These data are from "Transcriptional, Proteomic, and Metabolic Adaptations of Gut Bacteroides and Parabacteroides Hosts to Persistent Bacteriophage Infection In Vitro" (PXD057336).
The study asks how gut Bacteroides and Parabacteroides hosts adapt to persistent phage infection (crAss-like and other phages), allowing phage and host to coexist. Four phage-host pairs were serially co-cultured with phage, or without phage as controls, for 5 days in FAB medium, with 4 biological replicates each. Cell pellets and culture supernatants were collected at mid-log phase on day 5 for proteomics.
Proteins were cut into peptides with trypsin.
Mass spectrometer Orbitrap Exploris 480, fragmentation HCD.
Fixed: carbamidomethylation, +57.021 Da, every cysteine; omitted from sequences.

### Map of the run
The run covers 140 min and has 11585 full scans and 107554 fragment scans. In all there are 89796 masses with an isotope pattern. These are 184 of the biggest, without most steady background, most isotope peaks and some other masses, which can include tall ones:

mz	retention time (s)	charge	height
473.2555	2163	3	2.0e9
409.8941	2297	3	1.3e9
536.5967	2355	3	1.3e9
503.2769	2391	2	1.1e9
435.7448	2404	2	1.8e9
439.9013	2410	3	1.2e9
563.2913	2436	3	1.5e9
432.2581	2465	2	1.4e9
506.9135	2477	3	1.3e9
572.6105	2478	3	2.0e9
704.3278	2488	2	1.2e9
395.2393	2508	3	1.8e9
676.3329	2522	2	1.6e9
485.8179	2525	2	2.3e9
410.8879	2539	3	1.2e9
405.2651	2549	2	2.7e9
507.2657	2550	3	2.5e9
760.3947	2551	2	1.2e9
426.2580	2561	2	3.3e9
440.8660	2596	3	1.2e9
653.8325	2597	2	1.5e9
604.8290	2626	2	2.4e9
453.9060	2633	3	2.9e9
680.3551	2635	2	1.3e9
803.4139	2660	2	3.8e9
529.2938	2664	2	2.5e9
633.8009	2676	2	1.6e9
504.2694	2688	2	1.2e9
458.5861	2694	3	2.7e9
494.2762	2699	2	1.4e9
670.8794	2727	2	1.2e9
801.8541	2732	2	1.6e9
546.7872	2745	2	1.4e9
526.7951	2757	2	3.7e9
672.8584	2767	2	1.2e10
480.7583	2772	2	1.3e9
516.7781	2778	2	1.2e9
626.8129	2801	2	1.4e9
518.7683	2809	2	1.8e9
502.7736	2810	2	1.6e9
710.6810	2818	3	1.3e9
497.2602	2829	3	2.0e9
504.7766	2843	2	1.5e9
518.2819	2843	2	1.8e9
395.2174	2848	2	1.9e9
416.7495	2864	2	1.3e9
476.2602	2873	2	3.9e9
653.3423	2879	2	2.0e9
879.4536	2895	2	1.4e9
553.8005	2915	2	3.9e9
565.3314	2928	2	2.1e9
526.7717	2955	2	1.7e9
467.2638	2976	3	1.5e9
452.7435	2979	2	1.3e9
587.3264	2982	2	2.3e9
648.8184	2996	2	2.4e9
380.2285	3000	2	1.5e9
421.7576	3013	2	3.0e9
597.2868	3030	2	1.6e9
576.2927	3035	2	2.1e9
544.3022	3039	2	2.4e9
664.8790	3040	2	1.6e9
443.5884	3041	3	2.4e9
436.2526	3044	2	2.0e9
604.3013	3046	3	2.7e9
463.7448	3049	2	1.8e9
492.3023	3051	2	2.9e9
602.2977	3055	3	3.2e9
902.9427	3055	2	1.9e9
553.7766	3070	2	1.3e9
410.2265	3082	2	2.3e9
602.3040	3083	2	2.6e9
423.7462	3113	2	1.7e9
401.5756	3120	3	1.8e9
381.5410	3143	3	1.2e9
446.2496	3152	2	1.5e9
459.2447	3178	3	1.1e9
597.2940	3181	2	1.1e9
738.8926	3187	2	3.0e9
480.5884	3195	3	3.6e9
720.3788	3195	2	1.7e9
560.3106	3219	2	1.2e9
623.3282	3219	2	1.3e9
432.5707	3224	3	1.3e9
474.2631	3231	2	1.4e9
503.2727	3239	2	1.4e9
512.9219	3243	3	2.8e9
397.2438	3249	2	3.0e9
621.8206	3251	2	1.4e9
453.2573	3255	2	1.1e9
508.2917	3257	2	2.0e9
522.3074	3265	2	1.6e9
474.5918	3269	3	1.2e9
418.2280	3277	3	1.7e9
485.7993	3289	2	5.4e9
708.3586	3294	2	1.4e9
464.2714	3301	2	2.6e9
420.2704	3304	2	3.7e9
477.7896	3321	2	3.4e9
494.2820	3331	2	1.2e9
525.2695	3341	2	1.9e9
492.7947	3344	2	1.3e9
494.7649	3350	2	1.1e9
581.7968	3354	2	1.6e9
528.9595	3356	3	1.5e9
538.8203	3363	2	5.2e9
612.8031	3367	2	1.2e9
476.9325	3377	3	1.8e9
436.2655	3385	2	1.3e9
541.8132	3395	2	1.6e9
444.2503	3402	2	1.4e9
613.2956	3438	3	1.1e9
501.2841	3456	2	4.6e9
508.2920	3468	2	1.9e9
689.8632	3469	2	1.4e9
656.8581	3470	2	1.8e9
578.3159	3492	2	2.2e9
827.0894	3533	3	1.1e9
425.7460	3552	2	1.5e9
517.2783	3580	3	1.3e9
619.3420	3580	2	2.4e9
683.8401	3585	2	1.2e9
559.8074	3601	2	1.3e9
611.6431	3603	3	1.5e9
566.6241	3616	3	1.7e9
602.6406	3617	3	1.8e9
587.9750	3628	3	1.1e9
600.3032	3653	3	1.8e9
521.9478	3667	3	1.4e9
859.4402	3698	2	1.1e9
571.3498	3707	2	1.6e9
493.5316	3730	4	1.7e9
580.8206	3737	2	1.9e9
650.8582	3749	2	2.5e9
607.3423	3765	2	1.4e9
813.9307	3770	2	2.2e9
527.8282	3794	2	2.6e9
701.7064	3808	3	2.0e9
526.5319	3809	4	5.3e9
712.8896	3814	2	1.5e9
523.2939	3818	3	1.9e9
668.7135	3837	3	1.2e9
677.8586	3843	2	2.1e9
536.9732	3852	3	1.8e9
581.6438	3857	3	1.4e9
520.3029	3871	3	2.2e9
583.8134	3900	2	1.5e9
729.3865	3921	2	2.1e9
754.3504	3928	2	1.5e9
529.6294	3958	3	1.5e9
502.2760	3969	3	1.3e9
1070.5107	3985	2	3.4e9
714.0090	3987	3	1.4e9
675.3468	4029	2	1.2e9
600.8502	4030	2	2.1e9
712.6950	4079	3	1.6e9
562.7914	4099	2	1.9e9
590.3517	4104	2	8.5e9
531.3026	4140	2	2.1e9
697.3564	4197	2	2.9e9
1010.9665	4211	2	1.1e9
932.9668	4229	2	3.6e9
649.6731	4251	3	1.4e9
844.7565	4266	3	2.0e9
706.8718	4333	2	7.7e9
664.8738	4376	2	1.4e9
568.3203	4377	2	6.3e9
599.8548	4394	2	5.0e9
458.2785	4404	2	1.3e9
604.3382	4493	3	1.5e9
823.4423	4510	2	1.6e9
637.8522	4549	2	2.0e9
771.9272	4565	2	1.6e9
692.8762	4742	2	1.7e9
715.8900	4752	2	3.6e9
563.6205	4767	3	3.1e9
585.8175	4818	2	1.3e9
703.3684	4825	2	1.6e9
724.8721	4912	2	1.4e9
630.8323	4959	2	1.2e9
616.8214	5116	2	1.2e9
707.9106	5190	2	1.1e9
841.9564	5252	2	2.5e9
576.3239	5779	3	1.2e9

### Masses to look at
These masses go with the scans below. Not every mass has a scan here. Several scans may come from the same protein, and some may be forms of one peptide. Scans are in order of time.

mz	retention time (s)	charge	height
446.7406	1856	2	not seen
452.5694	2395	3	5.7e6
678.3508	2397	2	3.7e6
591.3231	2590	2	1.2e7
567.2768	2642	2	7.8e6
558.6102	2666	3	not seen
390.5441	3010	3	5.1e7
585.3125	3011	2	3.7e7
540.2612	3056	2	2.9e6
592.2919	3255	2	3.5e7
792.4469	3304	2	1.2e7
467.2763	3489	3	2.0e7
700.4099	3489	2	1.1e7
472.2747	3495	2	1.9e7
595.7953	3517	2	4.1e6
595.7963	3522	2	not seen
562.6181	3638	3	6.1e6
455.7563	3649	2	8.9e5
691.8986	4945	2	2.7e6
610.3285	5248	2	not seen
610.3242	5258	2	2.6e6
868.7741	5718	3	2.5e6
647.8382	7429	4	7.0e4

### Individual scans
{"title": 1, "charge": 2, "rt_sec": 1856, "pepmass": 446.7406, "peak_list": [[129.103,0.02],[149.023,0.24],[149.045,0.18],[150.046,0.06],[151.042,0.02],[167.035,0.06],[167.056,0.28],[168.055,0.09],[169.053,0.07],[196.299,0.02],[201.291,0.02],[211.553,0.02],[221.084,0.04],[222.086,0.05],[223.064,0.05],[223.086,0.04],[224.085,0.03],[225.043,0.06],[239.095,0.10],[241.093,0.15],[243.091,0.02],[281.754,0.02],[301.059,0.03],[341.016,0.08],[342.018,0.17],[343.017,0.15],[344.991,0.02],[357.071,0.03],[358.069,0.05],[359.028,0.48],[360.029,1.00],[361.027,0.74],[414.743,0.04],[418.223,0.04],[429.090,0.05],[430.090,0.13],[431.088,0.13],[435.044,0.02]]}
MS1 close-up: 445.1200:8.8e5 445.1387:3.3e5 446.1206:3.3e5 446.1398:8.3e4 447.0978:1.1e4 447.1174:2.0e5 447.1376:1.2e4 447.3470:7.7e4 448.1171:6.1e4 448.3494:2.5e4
Fragment annotation: no ion series assigned
Candidate: no reliable match

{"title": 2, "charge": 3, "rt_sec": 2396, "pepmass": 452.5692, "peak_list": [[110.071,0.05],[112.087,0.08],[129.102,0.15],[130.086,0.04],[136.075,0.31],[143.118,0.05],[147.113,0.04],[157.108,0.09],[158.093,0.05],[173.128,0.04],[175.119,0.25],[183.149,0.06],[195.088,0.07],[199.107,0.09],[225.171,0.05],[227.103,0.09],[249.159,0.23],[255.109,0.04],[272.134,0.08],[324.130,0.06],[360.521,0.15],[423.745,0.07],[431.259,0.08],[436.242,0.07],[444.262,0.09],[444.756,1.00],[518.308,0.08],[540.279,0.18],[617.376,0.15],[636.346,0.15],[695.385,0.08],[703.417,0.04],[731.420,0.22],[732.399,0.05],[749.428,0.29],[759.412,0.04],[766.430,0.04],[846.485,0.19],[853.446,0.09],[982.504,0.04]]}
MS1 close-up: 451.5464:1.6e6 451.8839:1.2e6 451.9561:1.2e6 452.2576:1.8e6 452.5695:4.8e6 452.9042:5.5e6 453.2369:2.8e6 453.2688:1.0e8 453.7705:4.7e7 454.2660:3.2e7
Fragment annotation:
* 147.113 = y1 +K
* 695.385 = y7
* 766.430 = y8 +A
* 853.446 = y9 +S
* 982.504 = y10 +E
* 540.279 = y11++ +P
* 360.521 = y11+++
* 129.102 = y1-H2O
* 130.086 = y1-NH3
* 249.159 = a2
* 110.071 = immonium H
* 136.075 = immonium Y
Candidate: YLPESAPHGAVSK (confident)
Source protein: SusD family protein (BILFYP9_01254, A0A6N2SYA8, Bacteroides intestinalis)
Further peaks fit a co-eluting peptide: RIFTVNR (2+, m/z 453.27): y1 175.119, b4 518.308, b5 617.376, y5 636.346, b6 731.420, y6 749.428

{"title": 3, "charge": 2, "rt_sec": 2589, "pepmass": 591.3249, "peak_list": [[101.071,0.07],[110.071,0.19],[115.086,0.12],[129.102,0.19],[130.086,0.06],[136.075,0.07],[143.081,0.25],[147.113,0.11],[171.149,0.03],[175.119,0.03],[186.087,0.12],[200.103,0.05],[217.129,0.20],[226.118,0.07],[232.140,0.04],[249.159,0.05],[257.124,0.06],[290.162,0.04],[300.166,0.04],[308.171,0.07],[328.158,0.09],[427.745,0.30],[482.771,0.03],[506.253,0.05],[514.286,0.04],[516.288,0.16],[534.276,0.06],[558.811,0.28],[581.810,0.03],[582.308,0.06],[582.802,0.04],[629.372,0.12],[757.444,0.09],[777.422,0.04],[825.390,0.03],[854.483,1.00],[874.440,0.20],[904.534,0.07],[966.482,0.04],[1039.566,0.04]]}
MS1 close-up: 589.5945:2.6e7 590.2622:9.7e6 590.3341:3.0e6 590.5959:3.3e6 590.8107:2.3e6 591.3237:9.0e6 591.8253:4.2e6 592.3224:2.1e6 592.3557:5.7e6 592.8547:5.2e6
Fragment annotation:
* 175.119 = y1 +R
* 232.140 = y2 +G
* 516.288 = y5 +GQV
* 629.372 = y6 +I
* 854.483 = y8 +PQ
* 427.745 = y8++
* 1039.566 = y10 +GQ
* 143.081 = b2 +AA
* 200.103 = b3 +G
* 328.158 = b4 +Q
* 115.086 = a2
* 300.166 = a4
* 186.087 = internal-GQ
* 226.118 = internal-QP
* 257.124 = internal-AGQ
* 101.071 = immonium Q
Candidate: AAGQPQIGQVGR (confident)
Source protein: SusD family protein (BILFYP9_01254, A0A6N2SYA8, Bacteroides intestinalis)

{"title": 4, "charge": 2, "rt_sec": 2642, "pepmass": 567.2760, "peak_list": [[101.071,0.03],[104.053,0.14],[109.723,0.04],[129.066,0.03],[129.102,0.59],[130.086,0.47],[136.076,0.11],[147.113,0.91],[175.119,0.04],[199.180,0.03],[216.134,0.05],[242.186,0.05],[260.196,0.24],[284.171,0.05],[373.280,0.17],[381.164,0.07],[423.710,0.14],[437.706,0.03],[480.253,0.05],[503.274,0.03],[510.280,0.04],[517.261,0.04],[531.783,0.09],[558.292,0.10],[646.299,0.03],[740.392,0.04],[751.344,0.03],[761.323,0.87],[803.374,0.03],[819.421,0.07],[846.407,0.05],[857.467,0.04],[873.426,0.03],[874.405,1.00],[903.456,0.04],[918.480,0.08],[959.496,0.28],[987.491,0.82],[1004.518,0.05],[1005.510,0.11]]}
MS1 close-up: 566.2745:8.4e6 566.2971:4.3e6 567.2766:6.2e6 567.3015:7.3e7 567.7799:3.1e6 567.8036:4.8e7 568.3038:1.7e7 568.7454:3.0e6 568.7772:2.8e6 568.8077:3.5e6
Fragment annotation:
* 147.113 = y1 +K
* 284.171 = y2 +H
* 740.392 = y6
* 903.456 = y7 +Y
* 129.102 = y1-H2O
* 130.086 = y1-NH3
* 136.076 = immonium Y
Candidate: ETYDELVHK (confident)
Source protein: Protein translocase subunit SecE (secE, A0A139L2W2, Bacteroides intestinalis)
Further peaks fit a co-eluting peptide: AGMTREDLLK (2+, m/z 567.30): b2 129.066, y2 260.196, y3 373.280, b6 646.299, b7 761.323, b8 874.405, b9 987.491

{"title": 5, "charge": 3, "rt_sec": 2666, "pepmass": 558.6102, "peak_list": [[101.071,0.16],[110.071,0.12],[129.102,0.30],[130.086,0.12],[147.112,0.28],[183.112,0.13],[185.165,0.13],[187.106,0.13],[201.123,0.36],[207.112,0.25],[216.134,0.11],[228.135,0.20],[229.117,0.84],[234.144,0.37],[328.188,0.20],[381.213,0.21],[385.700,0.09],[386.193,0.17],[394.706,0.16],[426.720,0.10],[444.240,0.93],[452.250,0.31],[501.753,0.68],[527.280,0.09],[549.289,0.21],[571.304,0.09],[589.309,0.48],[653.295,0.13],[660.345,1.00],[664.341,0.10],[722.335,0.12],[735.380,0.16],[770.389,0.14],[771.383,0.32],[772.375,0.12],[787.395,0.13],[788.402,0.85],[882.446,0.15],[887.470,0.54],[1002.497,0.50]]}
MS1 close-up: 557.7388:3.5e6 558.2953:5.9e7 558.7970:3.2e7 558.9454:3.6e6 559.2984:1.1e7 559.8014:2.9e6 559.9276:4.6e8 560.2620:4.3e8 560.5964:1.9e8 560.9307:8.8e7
Fragment annotation: no ion series assigned
Candidate: unassigned
Several fragments fit a peptide of similar m/z: LDVQAHAFSK (2+, m/z 558.29): y1 147.112, b2 229.117, y2 234.144, b3 328.188, y3 381.213, y4 452.250, b5 527.280, y5 589.309, y6 660.345, b6 664.341, b7 735.380, y7 788.402, b8 882.446, y8 887.470, y9 1002.497

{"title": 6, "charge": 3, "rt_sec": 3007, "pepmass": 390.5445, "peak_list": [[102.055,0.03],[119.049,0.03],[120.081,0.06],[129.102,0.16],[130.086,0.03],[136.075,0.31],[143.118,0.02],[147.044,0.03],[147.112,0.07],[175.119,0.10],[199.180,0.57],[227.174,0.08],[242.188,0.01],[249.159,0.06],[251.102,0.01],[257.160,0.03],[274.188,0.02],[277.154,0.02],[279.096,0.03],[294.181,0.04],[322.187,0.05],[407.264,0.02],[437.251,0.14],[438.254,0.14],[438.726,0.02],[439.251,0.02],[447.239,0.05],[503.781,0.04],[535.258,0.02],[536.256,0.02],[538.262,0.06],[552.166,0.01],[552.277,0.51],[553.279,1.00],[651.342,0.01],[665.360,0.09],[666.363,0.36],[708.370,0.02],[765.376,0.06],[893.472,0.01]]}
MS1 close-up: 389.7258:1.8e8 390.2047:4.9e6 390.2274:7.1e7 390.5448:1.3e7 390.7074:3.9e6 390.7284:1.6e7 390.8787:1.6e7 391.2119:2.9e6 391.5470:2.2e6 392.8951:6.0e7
Fragment annotation:
* 147.112 = y1 +K
* 294.181 = y2 +F
* 407.264 = y3 +L
* 765.376 = y6 +DNE
* 893.472 = y7 +K
* 447.239 = y7++
* 503.781 = y8++ +L
* 277.154 = b2 +YL
* 438.726 = b7++
* 129.102 = y1-H2O
* 130.086 = y1-NH3
* 249.159 = a2
* 102.055 = immonium E
* 120.081 = immonium F
* 136.075 = immonium Y
Candidate: YLKDNELFK (confident)
Source protein: Response regulator (DWW10_15950, A0A412Y2G4, Bacteroides intestinalis)

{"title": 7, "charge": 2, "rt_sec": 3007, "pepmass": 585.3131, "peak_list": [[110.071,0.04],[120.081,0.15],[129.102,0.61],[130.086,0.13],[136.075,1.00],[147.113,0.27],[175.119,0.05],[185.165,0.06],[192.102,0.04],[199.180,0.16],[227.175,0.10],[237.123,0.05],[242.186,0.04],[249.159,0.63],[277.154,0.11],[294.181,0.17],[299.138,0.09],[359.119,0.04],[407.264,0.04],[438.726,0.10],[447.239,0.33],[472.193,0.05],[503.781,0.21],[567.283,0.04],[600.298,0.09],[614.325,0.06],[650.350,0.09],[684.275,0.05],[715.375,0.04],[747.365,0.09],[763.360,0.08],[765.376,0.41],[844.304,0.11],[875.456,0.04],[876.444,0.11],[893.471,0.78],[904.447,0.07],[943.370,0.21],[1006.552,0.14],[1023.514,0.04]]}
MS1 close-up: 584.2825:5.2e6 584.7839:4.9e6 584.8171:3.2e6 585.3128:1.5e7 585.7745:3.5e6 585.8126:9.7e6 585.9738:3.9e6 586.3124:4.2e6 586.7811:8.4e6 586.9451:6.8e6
Same neutral mass as scan 6, in a different charge state and at about the same time. The peaks in common include that scan's b7++, y1, y2, y3, y6, y7, y7++ and y8++.
Fragment annotation:
* 147.113 = y1 +K
* 294.181 = y2 +F
* 407.264 = y3 +L
* 650.350 = y5 +NE
* 765.376 = y6 +D
* 893.471 = y7 +K
* 447.239 = y7++
* 1006.552 = y8 +L
* 503.781 = y8++
* 277.154 = b2 +YL
* 763.360 = b6
* 876.444 = b7 +L
* 438.726 = b7++
* 1023.514 = b8 +F
* 129.102 = y1-H2O
* 130.086 = y1-NH3
* 747.365 = y6-H2O
* 875.456 = y7-H2O
* 249.159 = a2
* 242.186 = internal-LK
* 359.119 = internal-DNE
* 120.081 = immonium F
* 136.075 = immonium Y
Candidate: YLKDNELFK (confident)
Source protein: Response regulator (DWW10_15950, A0A412Y2G4, Bacteroides intestinalis)

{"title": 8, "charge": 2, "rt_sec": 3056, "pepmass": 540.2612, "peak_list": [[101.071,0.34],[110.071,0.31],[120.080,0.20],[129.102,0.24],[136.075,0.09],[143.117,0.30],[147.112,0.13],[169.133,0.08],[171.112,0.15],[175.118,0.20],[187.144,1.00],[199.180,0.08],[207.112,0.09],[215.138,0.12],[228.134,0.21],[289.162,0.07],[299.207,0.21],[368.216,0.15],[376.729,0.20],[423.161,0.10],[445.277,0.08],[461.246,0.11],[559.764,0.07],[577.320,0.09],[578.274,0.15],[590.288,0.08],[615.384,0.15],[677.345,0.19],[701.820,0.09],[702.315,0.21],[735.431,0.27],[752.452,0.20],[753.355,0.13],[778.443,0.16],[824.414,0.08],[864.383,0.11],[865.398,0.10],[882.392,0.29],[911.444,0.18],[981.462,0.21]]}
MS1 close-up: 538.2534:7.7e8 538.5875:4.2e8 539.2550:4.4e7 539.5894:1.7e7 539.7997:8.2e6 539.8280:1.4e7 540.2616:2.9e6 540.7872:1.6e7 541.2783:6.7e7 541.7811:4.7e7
Fragment annotation: no ion series assigned
Candidate: unknown

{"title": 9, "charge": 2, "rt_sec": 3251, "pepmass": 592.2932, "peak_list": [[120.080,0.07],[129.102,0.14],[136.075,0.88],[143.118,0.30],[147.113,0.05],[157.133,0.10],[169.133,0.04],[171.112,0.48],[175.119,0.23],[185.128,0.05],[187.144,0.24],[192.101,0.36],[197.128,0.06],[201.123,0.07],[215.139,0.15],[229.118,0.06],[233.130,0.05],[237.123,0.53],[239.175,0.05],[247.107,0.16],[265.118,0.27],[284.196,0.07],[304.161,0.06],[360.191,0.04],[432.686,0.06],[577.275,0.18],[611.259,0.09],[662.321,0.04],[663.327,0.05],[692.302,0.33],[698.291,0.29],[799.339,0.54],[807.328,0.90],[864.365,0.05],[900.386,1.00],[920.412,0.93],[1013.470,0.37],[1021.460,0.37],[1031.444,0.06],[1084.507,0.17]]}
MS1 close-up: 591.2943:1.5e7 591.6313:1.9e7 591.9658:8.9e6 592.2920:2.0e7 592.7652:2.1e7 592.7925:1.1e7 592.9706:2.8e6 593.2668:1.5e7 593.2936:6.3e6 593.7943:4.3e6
Fragment annotation:
* 175.119 = y1 +R
* 304.161 = y2 +E
* 611.259 = y4 +CF
* 698.291 = y5 +S
* 799.339 = y6 +T
* 900.386 = y7 +T
* 1013.470 = y8 +I
* 1084.507 = y9 +A
* 171.112 = b2 +VA
* 284.196 = b3 +I
* 143.118 = a2
* 120.080 = immonium F
Candidate: VAITTSCFER (confident)
Source protein: Acetolactate synthase small subunit (ilvH, A0A6N2R8M5, Bacteroides intestinalis)
Further peaks fit a co-eluting peptide: YTIDDCIER (2+, m/z 592.77): b2 265.118, y4 577.275, y5 692.302, y6 807.328, y7 920.412, y8 1021.460

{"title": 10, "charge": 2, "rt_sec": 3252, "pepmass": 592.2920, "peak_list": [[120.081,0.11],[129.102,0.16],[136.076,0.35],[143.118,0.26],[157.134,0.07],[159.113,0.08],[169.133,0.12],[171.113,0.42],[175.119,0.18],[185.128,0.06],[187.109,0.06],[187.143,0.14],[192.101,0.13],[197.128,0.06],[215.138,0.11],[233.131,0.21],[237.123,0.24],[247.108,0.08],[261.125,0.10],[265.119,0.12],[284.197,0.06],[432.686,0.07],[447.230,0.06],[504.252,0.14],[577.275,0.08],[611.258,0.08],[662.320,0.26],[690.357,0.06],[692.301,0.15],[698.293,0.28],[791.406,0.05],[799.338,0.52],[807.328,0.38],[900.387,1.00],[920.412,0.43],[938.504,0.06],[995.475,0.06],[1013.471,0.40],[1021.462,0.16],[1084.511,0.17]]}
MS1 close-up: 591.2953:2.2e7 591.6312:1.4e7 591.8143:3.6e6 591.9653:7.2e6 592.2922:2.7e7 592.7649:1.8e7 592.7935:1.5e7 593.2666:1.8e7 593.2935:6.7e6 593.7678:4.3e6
The same precursor as scan 9 and at about the same time. The peaks in common include that scan's b3, y1, y4, y5, y6, y7, y8 and y9.
Fragment annotation:
* 175.119 = y1 +R
* 611.258 = y4 +CFE
* 698.293 = y5 +S
* 799.338 = y6 +T
* 900.387 = y7 +T
* 1013.471 = y8 +I
* 1084.511 = y9 +A
* 171.113 = b2 +VA
* 284.197 = b3 +I
* 143.118 = a2
* 157.134 = internal-AI-CO
* 185.128 = internal-AI
* 187.143 = internal-IT-CO
* 197.128 = internal-IT-H2O
* 215.138 = internal-IT
* 120.081 = immonium F
Candidate: VAITTSCFER (confident)
Source protein: Acetolactate synthase small subunit (ilvH, A0A6N2R8M5, Bacteroides intestinalis)
Further peaks fit a co-eluting peptide: YTIDDCIER (2+, m/z 592.77): b2 265.119, y4 577.275, y5 692.301, y6 807.328, y7 920.412, y8 1021.462

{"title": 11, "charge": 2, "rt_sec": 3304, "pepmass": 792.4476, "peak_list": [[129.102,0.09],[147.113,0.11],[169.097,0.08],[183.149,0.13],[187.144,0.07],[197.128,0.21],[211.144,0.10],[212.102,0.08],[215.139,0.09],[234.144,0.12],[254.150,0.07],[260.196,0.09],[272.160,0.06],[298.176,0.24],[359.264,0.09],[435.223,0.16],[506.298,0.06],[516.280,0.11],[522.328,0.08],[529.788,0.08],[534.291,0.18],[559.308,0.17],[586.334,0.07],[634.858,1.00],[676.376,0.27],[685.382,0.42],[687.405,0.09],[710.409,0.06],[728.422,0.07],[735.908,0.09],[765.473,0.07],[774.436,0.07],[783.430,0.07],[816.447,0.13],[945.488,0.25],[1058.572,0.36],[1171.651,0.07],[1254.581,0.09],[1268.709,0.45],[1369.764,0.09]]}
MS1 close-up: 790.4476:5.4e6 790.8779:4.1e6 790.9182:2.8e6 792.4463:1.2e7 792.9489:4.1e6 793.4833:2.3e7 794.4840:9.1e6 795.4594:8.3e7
Fragment annotation:
* 147.113 = y1 +K
* 234.144 = y2 +S
* 559.308 = y5 +PEV
* 687.405 = y6 +K
* 816.447 = y7 +E
* 945.488 = y8 +E
* 1058.572 = y9 +L
* 529.788 = y9++
* 1171.651 = y10 +I
* 586.334 = y10++
* 1268.709 = y11 +P
* 634.858 = y11++
* 1369.764 = y12 +T
* 685.382 = y12++
* 735.908 = y13++ +T
* 215.139 = b2 +IT
* 129.102 = y1-H2O
* 676.376 = y12-H2O++
* 197.128 = b2-H2O
* 298.176 = b3-H2O
* 187.144 = a2
* 183.149 = internal-PI-CO
* 211.144 = internal-PI
* 710.409 = internal-PILEEK
Candidate: ITTPILEEKPEVSK (confident)
Source protein: Acetolactate synthase small subunit (ilvH, A0A6N2R8M5, Bacteroides intestinalis)

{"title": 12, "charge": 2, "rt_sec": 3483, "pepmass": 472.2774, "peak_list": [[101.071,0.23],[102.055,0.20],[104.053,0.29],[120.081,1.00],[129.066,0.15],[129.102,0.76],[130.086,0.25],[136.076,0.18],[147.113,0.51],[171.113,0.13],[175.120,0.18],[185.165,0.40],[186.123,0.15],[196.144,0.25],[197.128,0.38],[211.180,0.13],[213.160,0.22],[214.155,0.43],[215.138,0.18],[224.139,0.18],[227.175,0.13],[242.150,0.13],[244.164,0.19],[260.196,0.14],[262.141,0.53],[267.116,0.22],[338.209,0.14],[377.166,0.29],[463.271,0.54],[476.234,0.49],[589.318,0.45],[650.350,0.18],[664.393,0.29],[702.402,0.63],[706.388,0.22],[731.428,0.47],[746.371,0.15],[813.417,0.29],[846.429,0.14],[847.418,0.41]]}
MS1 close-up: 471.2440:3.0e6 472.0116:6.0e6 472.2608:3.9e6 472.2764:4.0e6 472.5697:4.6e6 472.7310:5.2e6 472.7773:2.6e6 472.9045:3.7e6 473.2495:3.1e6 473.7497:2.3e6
Fragment annotation:
* 147.113 = y1 +K
* 262.141 = y2 +D
* 377.166 = y3 +D
* 476.234 = y4 +V
* 589.318 = y5 +L
* 702.402 = y6 +L
* 242.150 = b2 +QI
* 129.102 = y1-H2O
* 130.086 = y1-NH3
* 224.139 = b2-H2O
* 338.209 = b3-NH3
* 101.071 = a1
* 214.155 = a2
* 463.271 = prec-H2O++
* 185.165 = internal-LV-CO
* 213.160 = internal-LV
* 227.175 = internal-IL
Candidate: QILLVDDK (confident)
Source protein: Response regulator (DWW10_15950, A0A412Y2G4, Bacteroides intestinalis)

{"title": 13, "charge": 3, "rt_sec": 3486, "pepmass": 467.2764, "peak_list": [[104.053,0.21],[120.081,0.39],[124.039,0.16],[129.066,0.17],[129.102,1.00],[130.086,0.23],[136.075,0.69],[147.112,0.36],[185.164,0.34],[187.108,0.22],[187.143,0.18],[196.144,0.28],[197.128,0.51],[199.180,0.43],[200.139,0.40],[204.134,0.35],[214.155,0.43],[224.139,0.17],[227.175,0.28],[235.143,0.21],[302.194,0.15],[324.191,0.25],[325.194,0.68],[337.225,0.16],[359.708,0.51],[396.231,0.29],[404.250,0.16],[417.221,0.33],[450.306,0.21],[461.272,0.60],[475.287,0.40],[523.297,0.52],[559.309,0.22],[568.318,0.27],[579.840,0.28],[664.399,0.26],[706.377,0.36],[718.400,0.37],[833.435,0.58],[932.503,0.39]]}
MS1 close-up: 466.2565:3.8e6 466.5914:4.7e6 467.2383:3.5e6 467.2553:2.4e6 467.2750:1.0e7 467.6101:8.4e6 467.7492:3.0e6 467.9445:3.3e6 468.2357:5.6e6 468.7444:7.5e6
Against scan 12, the neutral mass is about 456.27 Da heavier. Shared peaks include scan 12's y1. Moved by the same mass: scan 12's y3 to 833.435 (y8 here), y4 to 932.503 (y9 here).
Fragment annotation:
* 147.112 = y1 +K
* 204.134 = y2 +G
* 404.250 = y4 +SI
* 475.287 = y5 +A
* 302.194 = y6++ +K
* 359.708 = y7++ +D
* 833.435 = y8 +D
* 417.221 = y8++
* 932.503 = y9 +V
* 523.297 = y10++ +L
* 579.840 = y11++ +L
* 129.102 = y1-H2O
* 130.086 = y1-NH3
* 187.108 = y2-NH3
* 224.139 = b2-H2O
* 337.225 = b3-H2O
* 450.306 = b4-H2O
* 664.399 = b6-H2O
* 214.155 = a2
* 461.272 = prec-H2O+++
* 199.180 = internal-IL-CO
* 200.139 = internal-KA
* 227.175 = internal-IL
Candidate: QILLVDDKASIGK (confident)
Source protein: Response regulator (DWW10_15950, A0A412Y2G4, Bacteroides intestinalis)

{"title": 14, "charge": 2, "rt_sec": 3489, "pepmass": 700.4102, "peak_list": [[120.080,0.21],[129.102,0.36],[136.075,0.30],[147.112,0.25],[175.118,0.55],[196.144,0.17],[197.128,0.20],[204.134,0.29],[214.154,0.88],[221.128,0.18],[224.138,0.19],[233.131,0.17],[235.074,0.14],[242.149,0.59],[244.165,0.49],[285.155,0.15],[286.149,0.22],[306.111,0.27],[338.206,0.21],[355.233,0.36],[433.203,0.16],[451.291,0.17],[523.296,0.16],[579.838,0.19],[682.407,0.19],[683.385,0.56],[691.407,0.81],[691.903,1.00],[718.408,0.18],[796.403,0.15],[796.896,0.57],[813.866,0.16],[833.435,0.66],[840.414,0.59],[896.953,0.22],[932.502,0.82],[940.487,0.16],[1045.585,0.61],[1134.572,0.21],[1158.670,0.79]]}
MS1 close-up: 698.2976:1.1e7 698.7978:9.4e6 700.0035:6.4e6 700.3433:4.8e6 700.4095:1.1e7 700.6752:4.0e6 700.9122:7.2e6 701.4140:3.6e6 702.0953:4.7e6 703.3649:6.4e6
The same neutral mass as scan 13, in a different charge state and at about the same time. Shared peaks include that scan's y1, y2, y8, y9, y10++ and y11++.
Fragment annotation:
* 147.112 = y1 +K
* 204.134 = y2 +G
* 718.408 = y7
* 833.435 = y8 +D
* 932.502 = y9 +V
* 1045.585 = y10 +L
* 523.296 = y10++
* 1158.670 = y11 +L
* 579.838 = y11++
* 242.149 = b2 +QI
* 355.233 = b3 +L
* 682.407 = b6 +LVD
* 129.102 = y1-H2O
* 224.138 = b2-H2O
* 338.206 = b3-NH3
* 451.291 = b4-NH3
* 214.154 = a2
* 691.407 = prec-H2O++
* 691.903 = prec-NH3++
Candidate: QILLVDDKASIGK (confident)
Source protein: Response regulator (DWW10_15950, A0A412Y2G4, Bacteroides intestinalis)

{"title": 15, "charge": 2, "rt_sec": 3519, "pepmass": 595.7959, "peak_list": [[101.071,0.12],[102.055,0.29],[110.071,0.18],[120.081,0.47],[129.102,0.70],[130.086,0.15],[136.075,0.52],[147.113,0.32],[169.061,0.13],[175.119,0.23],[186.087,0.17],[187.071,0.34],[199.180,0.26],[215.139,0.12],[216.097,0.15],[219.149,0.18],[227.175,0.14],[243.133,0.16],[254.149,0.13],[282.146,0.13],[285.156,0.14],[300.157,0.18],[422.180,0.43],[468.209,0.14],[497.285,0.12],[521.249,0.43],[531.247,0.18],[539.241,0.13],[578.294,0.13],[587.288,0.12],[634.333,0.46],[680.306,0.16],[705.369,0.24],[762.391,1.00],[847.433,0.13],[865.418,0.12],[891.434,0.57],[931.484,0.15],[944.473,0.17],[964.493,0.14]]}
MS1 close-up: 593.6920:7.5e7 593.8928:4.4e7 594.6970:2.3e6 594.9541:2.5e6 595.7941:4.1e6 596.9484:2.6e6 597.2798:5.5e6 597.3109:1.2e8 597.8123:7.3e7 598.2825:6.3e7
Fragment annotation:
* 175.119 = y1 +R
* 422.180 = y3 +SC
* 521.249 = y4 +V
* 634.333 = y5 +L
* 705.369 = y6 +A
* 762.391 = y7 +G
* 891.434 = y8 +E
* 187.071 = b2 +EG
* 300.157 = b3 +L
* 169.061 = b2-H2O
* 282.146 = b3-H2O
* 468.209 = b5-H2O
* 539.241 = b6-H2O
* 102.055 = a1
* 215.139 = internal-LE-CO
* 243.133 = internal-LE
Candidate: EGLEGALVSCR (confident)
Source protein: SusD family protein (BILFYP9_01254, A0A6N2SYA8, Bacteroides intestinalis)

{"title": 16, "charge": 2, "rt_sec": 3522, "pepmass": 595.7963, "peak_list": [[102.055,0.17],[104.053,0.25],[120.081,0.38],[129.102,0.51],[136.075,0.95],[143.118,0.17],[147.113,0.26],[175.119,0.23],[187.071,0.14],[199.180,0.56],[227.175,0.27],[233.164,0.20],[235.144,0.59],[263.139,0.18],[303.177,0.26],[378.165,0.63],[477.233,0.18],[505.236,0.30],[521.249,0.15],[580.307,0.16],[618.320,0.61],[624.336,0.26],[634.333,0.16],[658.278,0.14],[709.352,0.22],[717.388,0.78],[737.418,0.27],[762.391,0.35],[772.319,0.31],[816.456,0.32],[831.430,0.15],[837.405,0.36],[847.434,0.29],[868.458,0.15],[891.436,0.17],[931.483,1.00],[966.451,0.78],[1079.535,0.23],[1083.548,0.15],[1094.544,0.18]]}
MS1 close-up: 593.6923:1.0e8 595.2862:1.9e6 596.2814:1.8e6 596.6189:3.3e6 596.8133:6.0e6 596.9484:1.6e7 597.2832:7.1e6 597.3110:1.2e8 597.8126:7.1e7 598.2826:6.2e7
The same precursor as scan 15 and at about the same time. Shared peaks include that scan's b2, y1, y4, y5, y7 and y8.
Fragment annotation:
* 175.119 = y1 +R
* 521.249 = y4 +VSC
* 634.333 = y5 +L
* 762.391 = y7 +GA
* 891.436 = y8 +E
* 187.071 = b2 +EG
* 102.055 = a1
Candidate: EGLEGALVSCR (fairly confident)
Source protein: SusD family protein (BILFYP9_01254, A0A6N2SYA8, Bacteroides intestinalis)

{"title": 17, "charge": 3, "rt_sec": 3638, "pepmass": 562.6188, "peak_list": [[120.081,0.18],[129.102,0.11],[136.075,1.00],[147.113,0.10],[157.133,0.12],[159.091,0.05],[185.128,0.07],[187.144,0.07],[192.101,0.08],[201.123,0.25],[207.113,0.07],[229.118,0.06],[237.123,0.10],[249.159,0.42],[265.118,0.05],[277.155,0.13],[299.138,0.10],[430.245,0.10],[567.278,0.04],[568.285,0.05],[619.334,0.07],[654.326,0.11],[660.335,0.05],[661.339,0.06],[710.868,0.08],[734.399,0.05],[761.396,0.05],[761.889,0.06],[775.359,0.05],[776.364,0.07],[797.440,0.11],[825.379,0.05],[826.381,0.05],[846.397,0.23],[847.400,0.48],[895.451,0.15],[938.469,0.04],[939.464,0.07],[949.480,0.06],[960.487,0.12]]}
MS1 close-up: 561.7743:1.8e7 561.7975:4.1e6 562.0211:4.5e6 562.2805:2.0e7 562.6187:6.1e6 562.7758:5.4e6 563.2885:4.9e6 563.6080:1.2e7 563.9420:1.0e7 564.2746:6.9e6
Fragment annotation:
* 147.113 = y1 +K
* 949.480 = y8
* 568.285 = y9++ +W
* 654.326 = y11++ +TA
* 710.868 = y12++ +I
* 761.396 = y13++ +T
* 265.118 = b2 +YT
* 129.102 = y1-H2O
* 237.123 = a2
* 136.075 = immonium Y
* 159.091 = immonium W
Candidate: YTITAWTDKDTIEK isolated at M+1 (fairly confident)
Source protein: Acetolactate synthase small subunit (ilvH, A0A6N2R8M5, Bacteroides intestinalis)

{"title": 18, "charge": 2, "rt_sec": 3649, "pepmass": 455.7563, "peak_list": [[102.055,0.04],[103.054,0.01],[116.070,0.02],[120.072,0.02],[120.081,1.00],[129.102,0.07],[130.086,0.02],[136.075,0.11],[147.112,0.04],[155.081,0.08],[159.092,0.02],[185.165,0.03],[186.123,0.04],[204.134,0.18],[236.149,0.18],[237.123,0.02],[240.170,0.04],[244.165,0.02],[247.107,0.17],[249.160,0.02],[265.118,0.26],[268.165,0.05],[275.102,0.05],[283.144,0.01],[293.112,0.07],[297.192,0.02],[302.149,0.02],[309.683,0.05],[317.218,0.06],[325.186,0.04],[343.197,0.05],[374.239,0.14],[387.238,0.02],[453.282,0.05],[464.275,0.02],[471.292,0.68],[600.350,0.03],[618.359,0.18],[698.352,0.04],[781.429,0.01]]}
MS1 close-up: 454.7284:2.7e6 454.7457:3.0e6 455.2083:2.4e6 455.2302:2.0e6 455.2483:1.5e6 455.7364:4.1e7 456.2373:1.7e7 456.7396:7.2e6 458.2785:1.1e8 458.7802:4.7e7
Fragment annotation:
* 147.112 = y1 +K
* 204.134 = y2 +G
* 317.218 = y3 +L
* 698.352 = y6 +SMY
* 129.102 = y1-H2O
* 130.086 = y1-NH3
* 186.123 = y2-H2O
* 185.165 = a2
* 136.075 = immonium Y
Candidate: VLSMYLGK (leaning)
Source protein: Response regulator (DWW10_15950, A0A412Y2G4, Bacteroides intestinalis), if the peptide is right
Further peaks fit a co-eluting peptide: EYFPGIGK (2+, m/z 455.74): b2 293.112, y4 374.239, y5 471.292, y6 618.359, y7 781.429

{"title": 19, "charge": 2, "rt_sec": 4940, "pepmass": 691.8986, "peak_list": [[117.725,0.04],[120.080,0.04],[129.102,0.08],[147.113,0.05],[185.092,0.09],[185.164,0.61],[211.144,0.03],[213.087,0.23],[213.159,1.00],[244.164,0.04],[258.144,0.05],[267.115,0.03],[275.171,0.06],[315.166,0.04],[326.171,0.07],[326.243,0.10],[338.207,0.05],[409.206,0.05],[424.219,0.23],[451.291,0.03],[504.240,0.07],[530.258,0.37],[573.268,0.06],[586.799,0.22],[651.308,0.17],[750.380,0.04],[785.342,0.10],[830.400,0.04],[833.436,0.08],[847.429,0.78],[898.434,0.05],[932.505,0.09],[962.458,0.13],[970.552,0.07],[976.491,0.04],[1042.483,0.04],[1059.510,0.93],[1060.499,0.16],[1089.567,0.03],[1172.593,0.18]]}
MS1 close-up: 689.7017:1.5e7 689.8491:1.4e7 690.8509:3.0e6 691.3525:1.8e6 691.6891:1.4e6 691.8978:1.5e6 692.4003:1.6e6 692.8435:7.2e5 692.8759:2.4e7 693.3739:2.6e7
Relative to scan 14, this peptide measures about 17.02 Da lighter. The peaks in common include that scan's y1, y8 and y9. Moved by the same mass: scan 14's b3 to 338.207.
Fragment annotation:
* 147.113 = y1 +K
* 833.436 = y8
* 932.505 = y9 +V
* 338.207 = b3 +(pyro)-QIL
* 451.291 = b4 +L
* 129.102 = y1-H2O
Candidate: (pyro)-QILLVDDKASIGK (fairly confident)
Source protein: Response regulator (DWW10_15950, A0A412Y2G4, Bacteroides intestinalis)
Further peaks fit a co-eluting peptide: VILPDPVFNDQK (2+, m/z 692.88): b2 213.159, y2 275.171, b3 326.243, y4 504.240, y5 651.308, y6 750.380, y7 847.429, y8 962.458, y9 1059.510, y10 1172.593

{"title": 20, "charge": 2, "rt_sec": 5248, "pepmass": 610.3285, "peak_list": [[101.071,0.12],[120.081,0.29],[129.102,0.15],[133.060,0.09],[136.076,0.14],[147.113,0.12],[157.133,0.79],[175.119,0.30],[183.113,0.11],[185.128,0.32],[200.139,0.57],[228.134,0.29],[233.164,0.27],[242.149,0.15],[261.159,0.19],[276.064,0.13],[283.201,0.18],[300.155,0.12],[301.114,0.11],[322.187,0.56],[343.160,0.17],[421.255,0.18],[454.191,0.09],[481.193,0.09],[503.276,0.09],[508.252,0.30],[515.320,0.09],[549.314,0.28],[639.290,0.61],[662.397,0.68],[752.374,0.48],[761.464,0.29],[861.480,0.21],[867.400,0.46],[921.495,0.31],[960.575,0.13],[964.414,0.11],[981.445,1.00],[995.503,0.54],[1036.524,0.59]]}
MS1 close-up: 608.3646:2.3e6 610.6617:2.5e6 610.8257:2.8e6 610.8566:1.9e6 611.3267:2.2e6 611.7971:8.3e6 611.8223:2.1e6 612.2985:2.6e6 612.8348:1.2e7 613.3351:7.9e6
Fragment annotation:
* 175.119 = y1 +R
* 421.255 = y3 +FV
* 549.314 = y4 +Q
* 662.397 = y5 +L
* 761.464 = y6 +V
* 921.495 = y7 +C
* 185.128 = b2 +AL
* 157.133 = a2
* 101.071 = immonium Q
* 120.081 = immonium F
Candidate: ALNCVLQFVR (fairly confident)
Source protein: a variant or close relative of Acetolactate synthase small subunit (ilvH, A0A6N2R8M5, Bacteroides intestinalis)

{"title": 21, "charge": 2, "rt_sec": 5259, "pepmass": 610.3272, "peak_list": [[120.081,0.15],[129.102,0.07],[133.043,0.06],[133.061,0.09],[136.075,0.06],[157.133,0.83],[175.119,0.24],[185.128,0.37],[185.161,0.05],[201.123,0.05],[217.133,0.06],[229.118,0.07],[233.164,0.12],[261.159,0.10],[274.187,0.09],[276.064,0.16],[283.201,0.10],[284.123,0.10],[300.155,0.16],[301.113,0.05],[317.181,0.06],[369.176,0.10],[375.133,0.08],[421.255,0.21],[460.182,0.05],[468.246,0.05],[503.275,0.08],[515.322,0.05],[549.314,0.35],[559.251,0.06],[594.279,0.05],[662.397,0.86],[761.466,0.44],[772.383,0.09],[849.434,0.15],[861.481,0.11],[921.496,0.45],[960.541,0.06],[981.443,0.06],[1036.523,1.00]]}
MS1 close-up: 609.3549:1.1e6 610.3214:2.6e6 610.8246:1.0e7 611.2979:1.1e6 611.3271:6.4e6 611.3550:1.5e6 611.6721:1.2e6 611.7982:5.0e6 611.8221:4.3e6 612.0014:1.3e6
Same precursor as scan 20 and at about the same time. Shared peaks include that scan's b2, y1, y3, y4, y5, y6 and y7.
Fragment annotation:
* 175.119 = y1 +R
* 274.187 = y2 +V
* 421.255 = y3 +F
* 549.314 = y4 +Q
* 662.397 = y5 +L
* 761.466 = y6 +V
* 921.496 = y7 +C
* 185.128 = b2 +AL
* 157.133 = a2
* 120.081 = immonium F
* 133.043 = immonium C(cam)
Candidate: ALNCVLQFVR (fairly confident)
Source protein: a variant or close relative of Acetolactate synthase small subunit (ilvH, A0A6N2R8M5, Bacteroides intestinalis)

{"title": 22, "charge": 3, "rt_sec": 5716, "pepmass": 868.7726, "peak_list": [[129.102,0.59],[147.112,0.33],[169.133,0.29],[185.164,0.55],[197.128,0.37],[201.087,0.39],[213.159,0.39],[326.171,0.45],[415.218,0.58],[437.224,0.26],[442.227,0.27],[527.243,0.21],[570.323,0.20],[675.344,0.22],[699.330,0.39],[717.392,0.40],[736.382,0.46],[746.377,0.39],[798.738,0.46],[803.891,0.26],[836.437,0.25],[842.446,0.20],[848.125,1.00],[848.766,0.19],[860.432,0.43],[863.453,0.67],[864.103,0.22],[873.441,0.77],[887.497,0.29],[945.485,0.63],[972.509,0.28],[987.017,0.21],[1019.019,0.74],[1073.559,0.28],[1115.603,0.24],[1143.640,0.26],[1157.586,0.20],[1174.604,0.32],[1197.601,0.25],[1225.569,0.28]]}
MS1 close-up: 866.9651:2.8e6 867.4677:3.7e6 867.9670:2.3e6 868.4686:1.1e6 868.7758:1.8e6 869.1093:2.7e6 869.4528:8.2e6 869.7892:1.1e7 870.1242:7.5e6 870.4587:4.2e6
Fragment annotation:
* 147.112 = y1 +K
* 675.344 = y11++
* 213.159 = b2 +IV
* 129.102 = y1-H2O
* 185.164 = a2
Candidate: IVESDGNELIAIRRTDLSTEDEK isolated at M+1 (doubtful); LMQTM(ox)IEKAAGMPIVAPMHTYVR (doubtful); LMQTMIEKAAGM(ox)PIVAPMHTYVR (doubtful)
Further peaks fit a co-eluting peptide: VLNDKFGILDGLM(ox)TTVHSTTATQK (3+, m/z 869.45): b4 442.227, b5 570.323, b6 717.392, y7 736.382, y8 873.441, b8 887.497, y9 972.509, y10 1073.559, b10 1115.603, y11 1174.604

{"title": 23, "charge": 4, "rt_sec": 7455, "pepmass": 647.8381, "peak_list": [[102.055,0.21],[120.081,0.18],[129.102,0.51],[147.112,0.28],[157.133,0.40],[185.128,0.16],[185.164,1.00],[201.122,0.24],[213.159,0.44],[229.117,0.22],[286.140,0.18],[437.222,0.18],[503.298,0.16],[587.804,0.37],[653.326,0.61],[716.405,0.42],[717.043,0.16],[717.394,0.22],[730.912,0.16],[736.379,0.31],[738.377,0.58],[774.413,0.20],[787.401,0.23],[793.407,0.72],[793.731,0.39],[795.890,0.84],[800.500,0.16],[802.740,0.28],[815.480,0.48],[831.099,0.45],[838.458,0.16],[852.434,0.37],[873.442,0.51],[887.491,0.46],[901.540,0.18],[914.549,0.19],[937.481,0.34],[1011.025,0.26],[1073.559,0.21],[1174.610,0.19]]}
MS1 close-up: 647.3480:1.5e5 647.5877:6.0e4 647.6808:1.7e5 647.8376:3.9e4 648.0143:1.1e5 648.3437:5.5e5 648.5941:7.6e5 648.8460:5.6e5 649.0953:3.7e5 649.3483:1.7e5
Fragment annotation: no ion series assigned
Candidate: no reliable match
Several fragments fit a peptide of similar m/z: VLNDKFGILDGLMTTVHSTTATQK (4+, m/z 648.34): y1 147.112, b2 213.159, b6 717.394, y7 736.379, b7 774.413, y8 873.442, y10 1073.559, y11 1174.610

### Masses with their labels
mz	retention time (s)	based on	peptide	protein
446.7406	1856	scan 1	no label	-
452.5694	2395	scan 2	YLPESAPHGAVSK	SusD family protein (A0A6N2SYA8)
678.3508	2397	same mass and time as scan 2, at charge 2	YLPESAPHGAVSK	SusD family protein (A0A6N2SYA8)
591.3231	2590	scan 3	AAGQPQIGQVGR	SusD family protein (A0A6N2SYA8)
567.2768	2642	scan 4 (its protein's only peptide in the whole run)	ETYDELVHK	secE (rests on one peptide)
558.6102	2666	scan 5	no label	-
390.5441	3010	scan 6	YLKDNELFK	Response regulator (A0A412Y2G4)
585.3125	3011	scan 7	YLKDNELFK	Response regulator (A0A412Y2G4)
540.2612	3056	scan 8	no label	-
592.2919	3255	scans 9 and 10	VAITTSCFER	ilvH
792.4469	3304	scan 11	ITTPILEEKPEVSK	ilvH
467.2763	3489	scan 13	QILLVDDKASIGK	Response regulator (A0A412Y2G4)
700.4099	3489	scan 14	QILLVDDKASIGK	Response regulator (A0A412Y2G4)
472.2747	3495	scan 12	QILLVDDK	Response regulator (A0A412Y2G4)
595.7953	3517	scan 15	EGLEGALVSCR	SusD family protein (A0A6N2SYA8)
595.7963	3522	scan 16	EGLEGALVSCR	SusD family protein (A0A6N2SYA8)
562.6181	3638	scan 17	YTITAWTDKDTIEK isolated at M+1	ilvH
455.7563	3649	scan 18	VLSMYLGK (uncertain)	Response regulator (A0A412Y2G4), if the peptide is right
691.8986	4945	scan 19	(pyro)-QILLVDDKASIGK	Response regulator (A0A412Y2G4)
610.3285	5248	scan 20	ALNCVLQFVR	a variant or close relative of ilvH
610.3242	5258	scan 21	ALNCVLQFVR	a variant or close relative of ilvH
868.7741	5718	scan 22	IVESDGNELIAIRRTDLSTEDEK isolated at M+1 (only a guess)	-
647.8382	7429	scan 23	no label	-

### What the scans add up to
- Scans 2, 3, 15 and 16: 3 peptides of SusD family protein (BILFYP9_01254, A0A6N2SYA8, Bacteroides intestinalis). These scans cover residues 48-58, 202-214 and 330-341 of its 590 residues.
- Scans 6, 7, 12, 13, 14 and 19: 3 peptides of Response regulator (DWW10_15950, A0A412Y2G4, Bacteroides intestinalis). These scans cover residues 4-16 and 67-75 of its 120 residues. Scan 18 may belong here too.
- Scans 9, 10, 11, 17, 20 and 21: 4 peptides of Acetolactate synthase small subunit (ilvH, A0A6N2R8M5, Bacteroides intestinalis) or of its close relatives.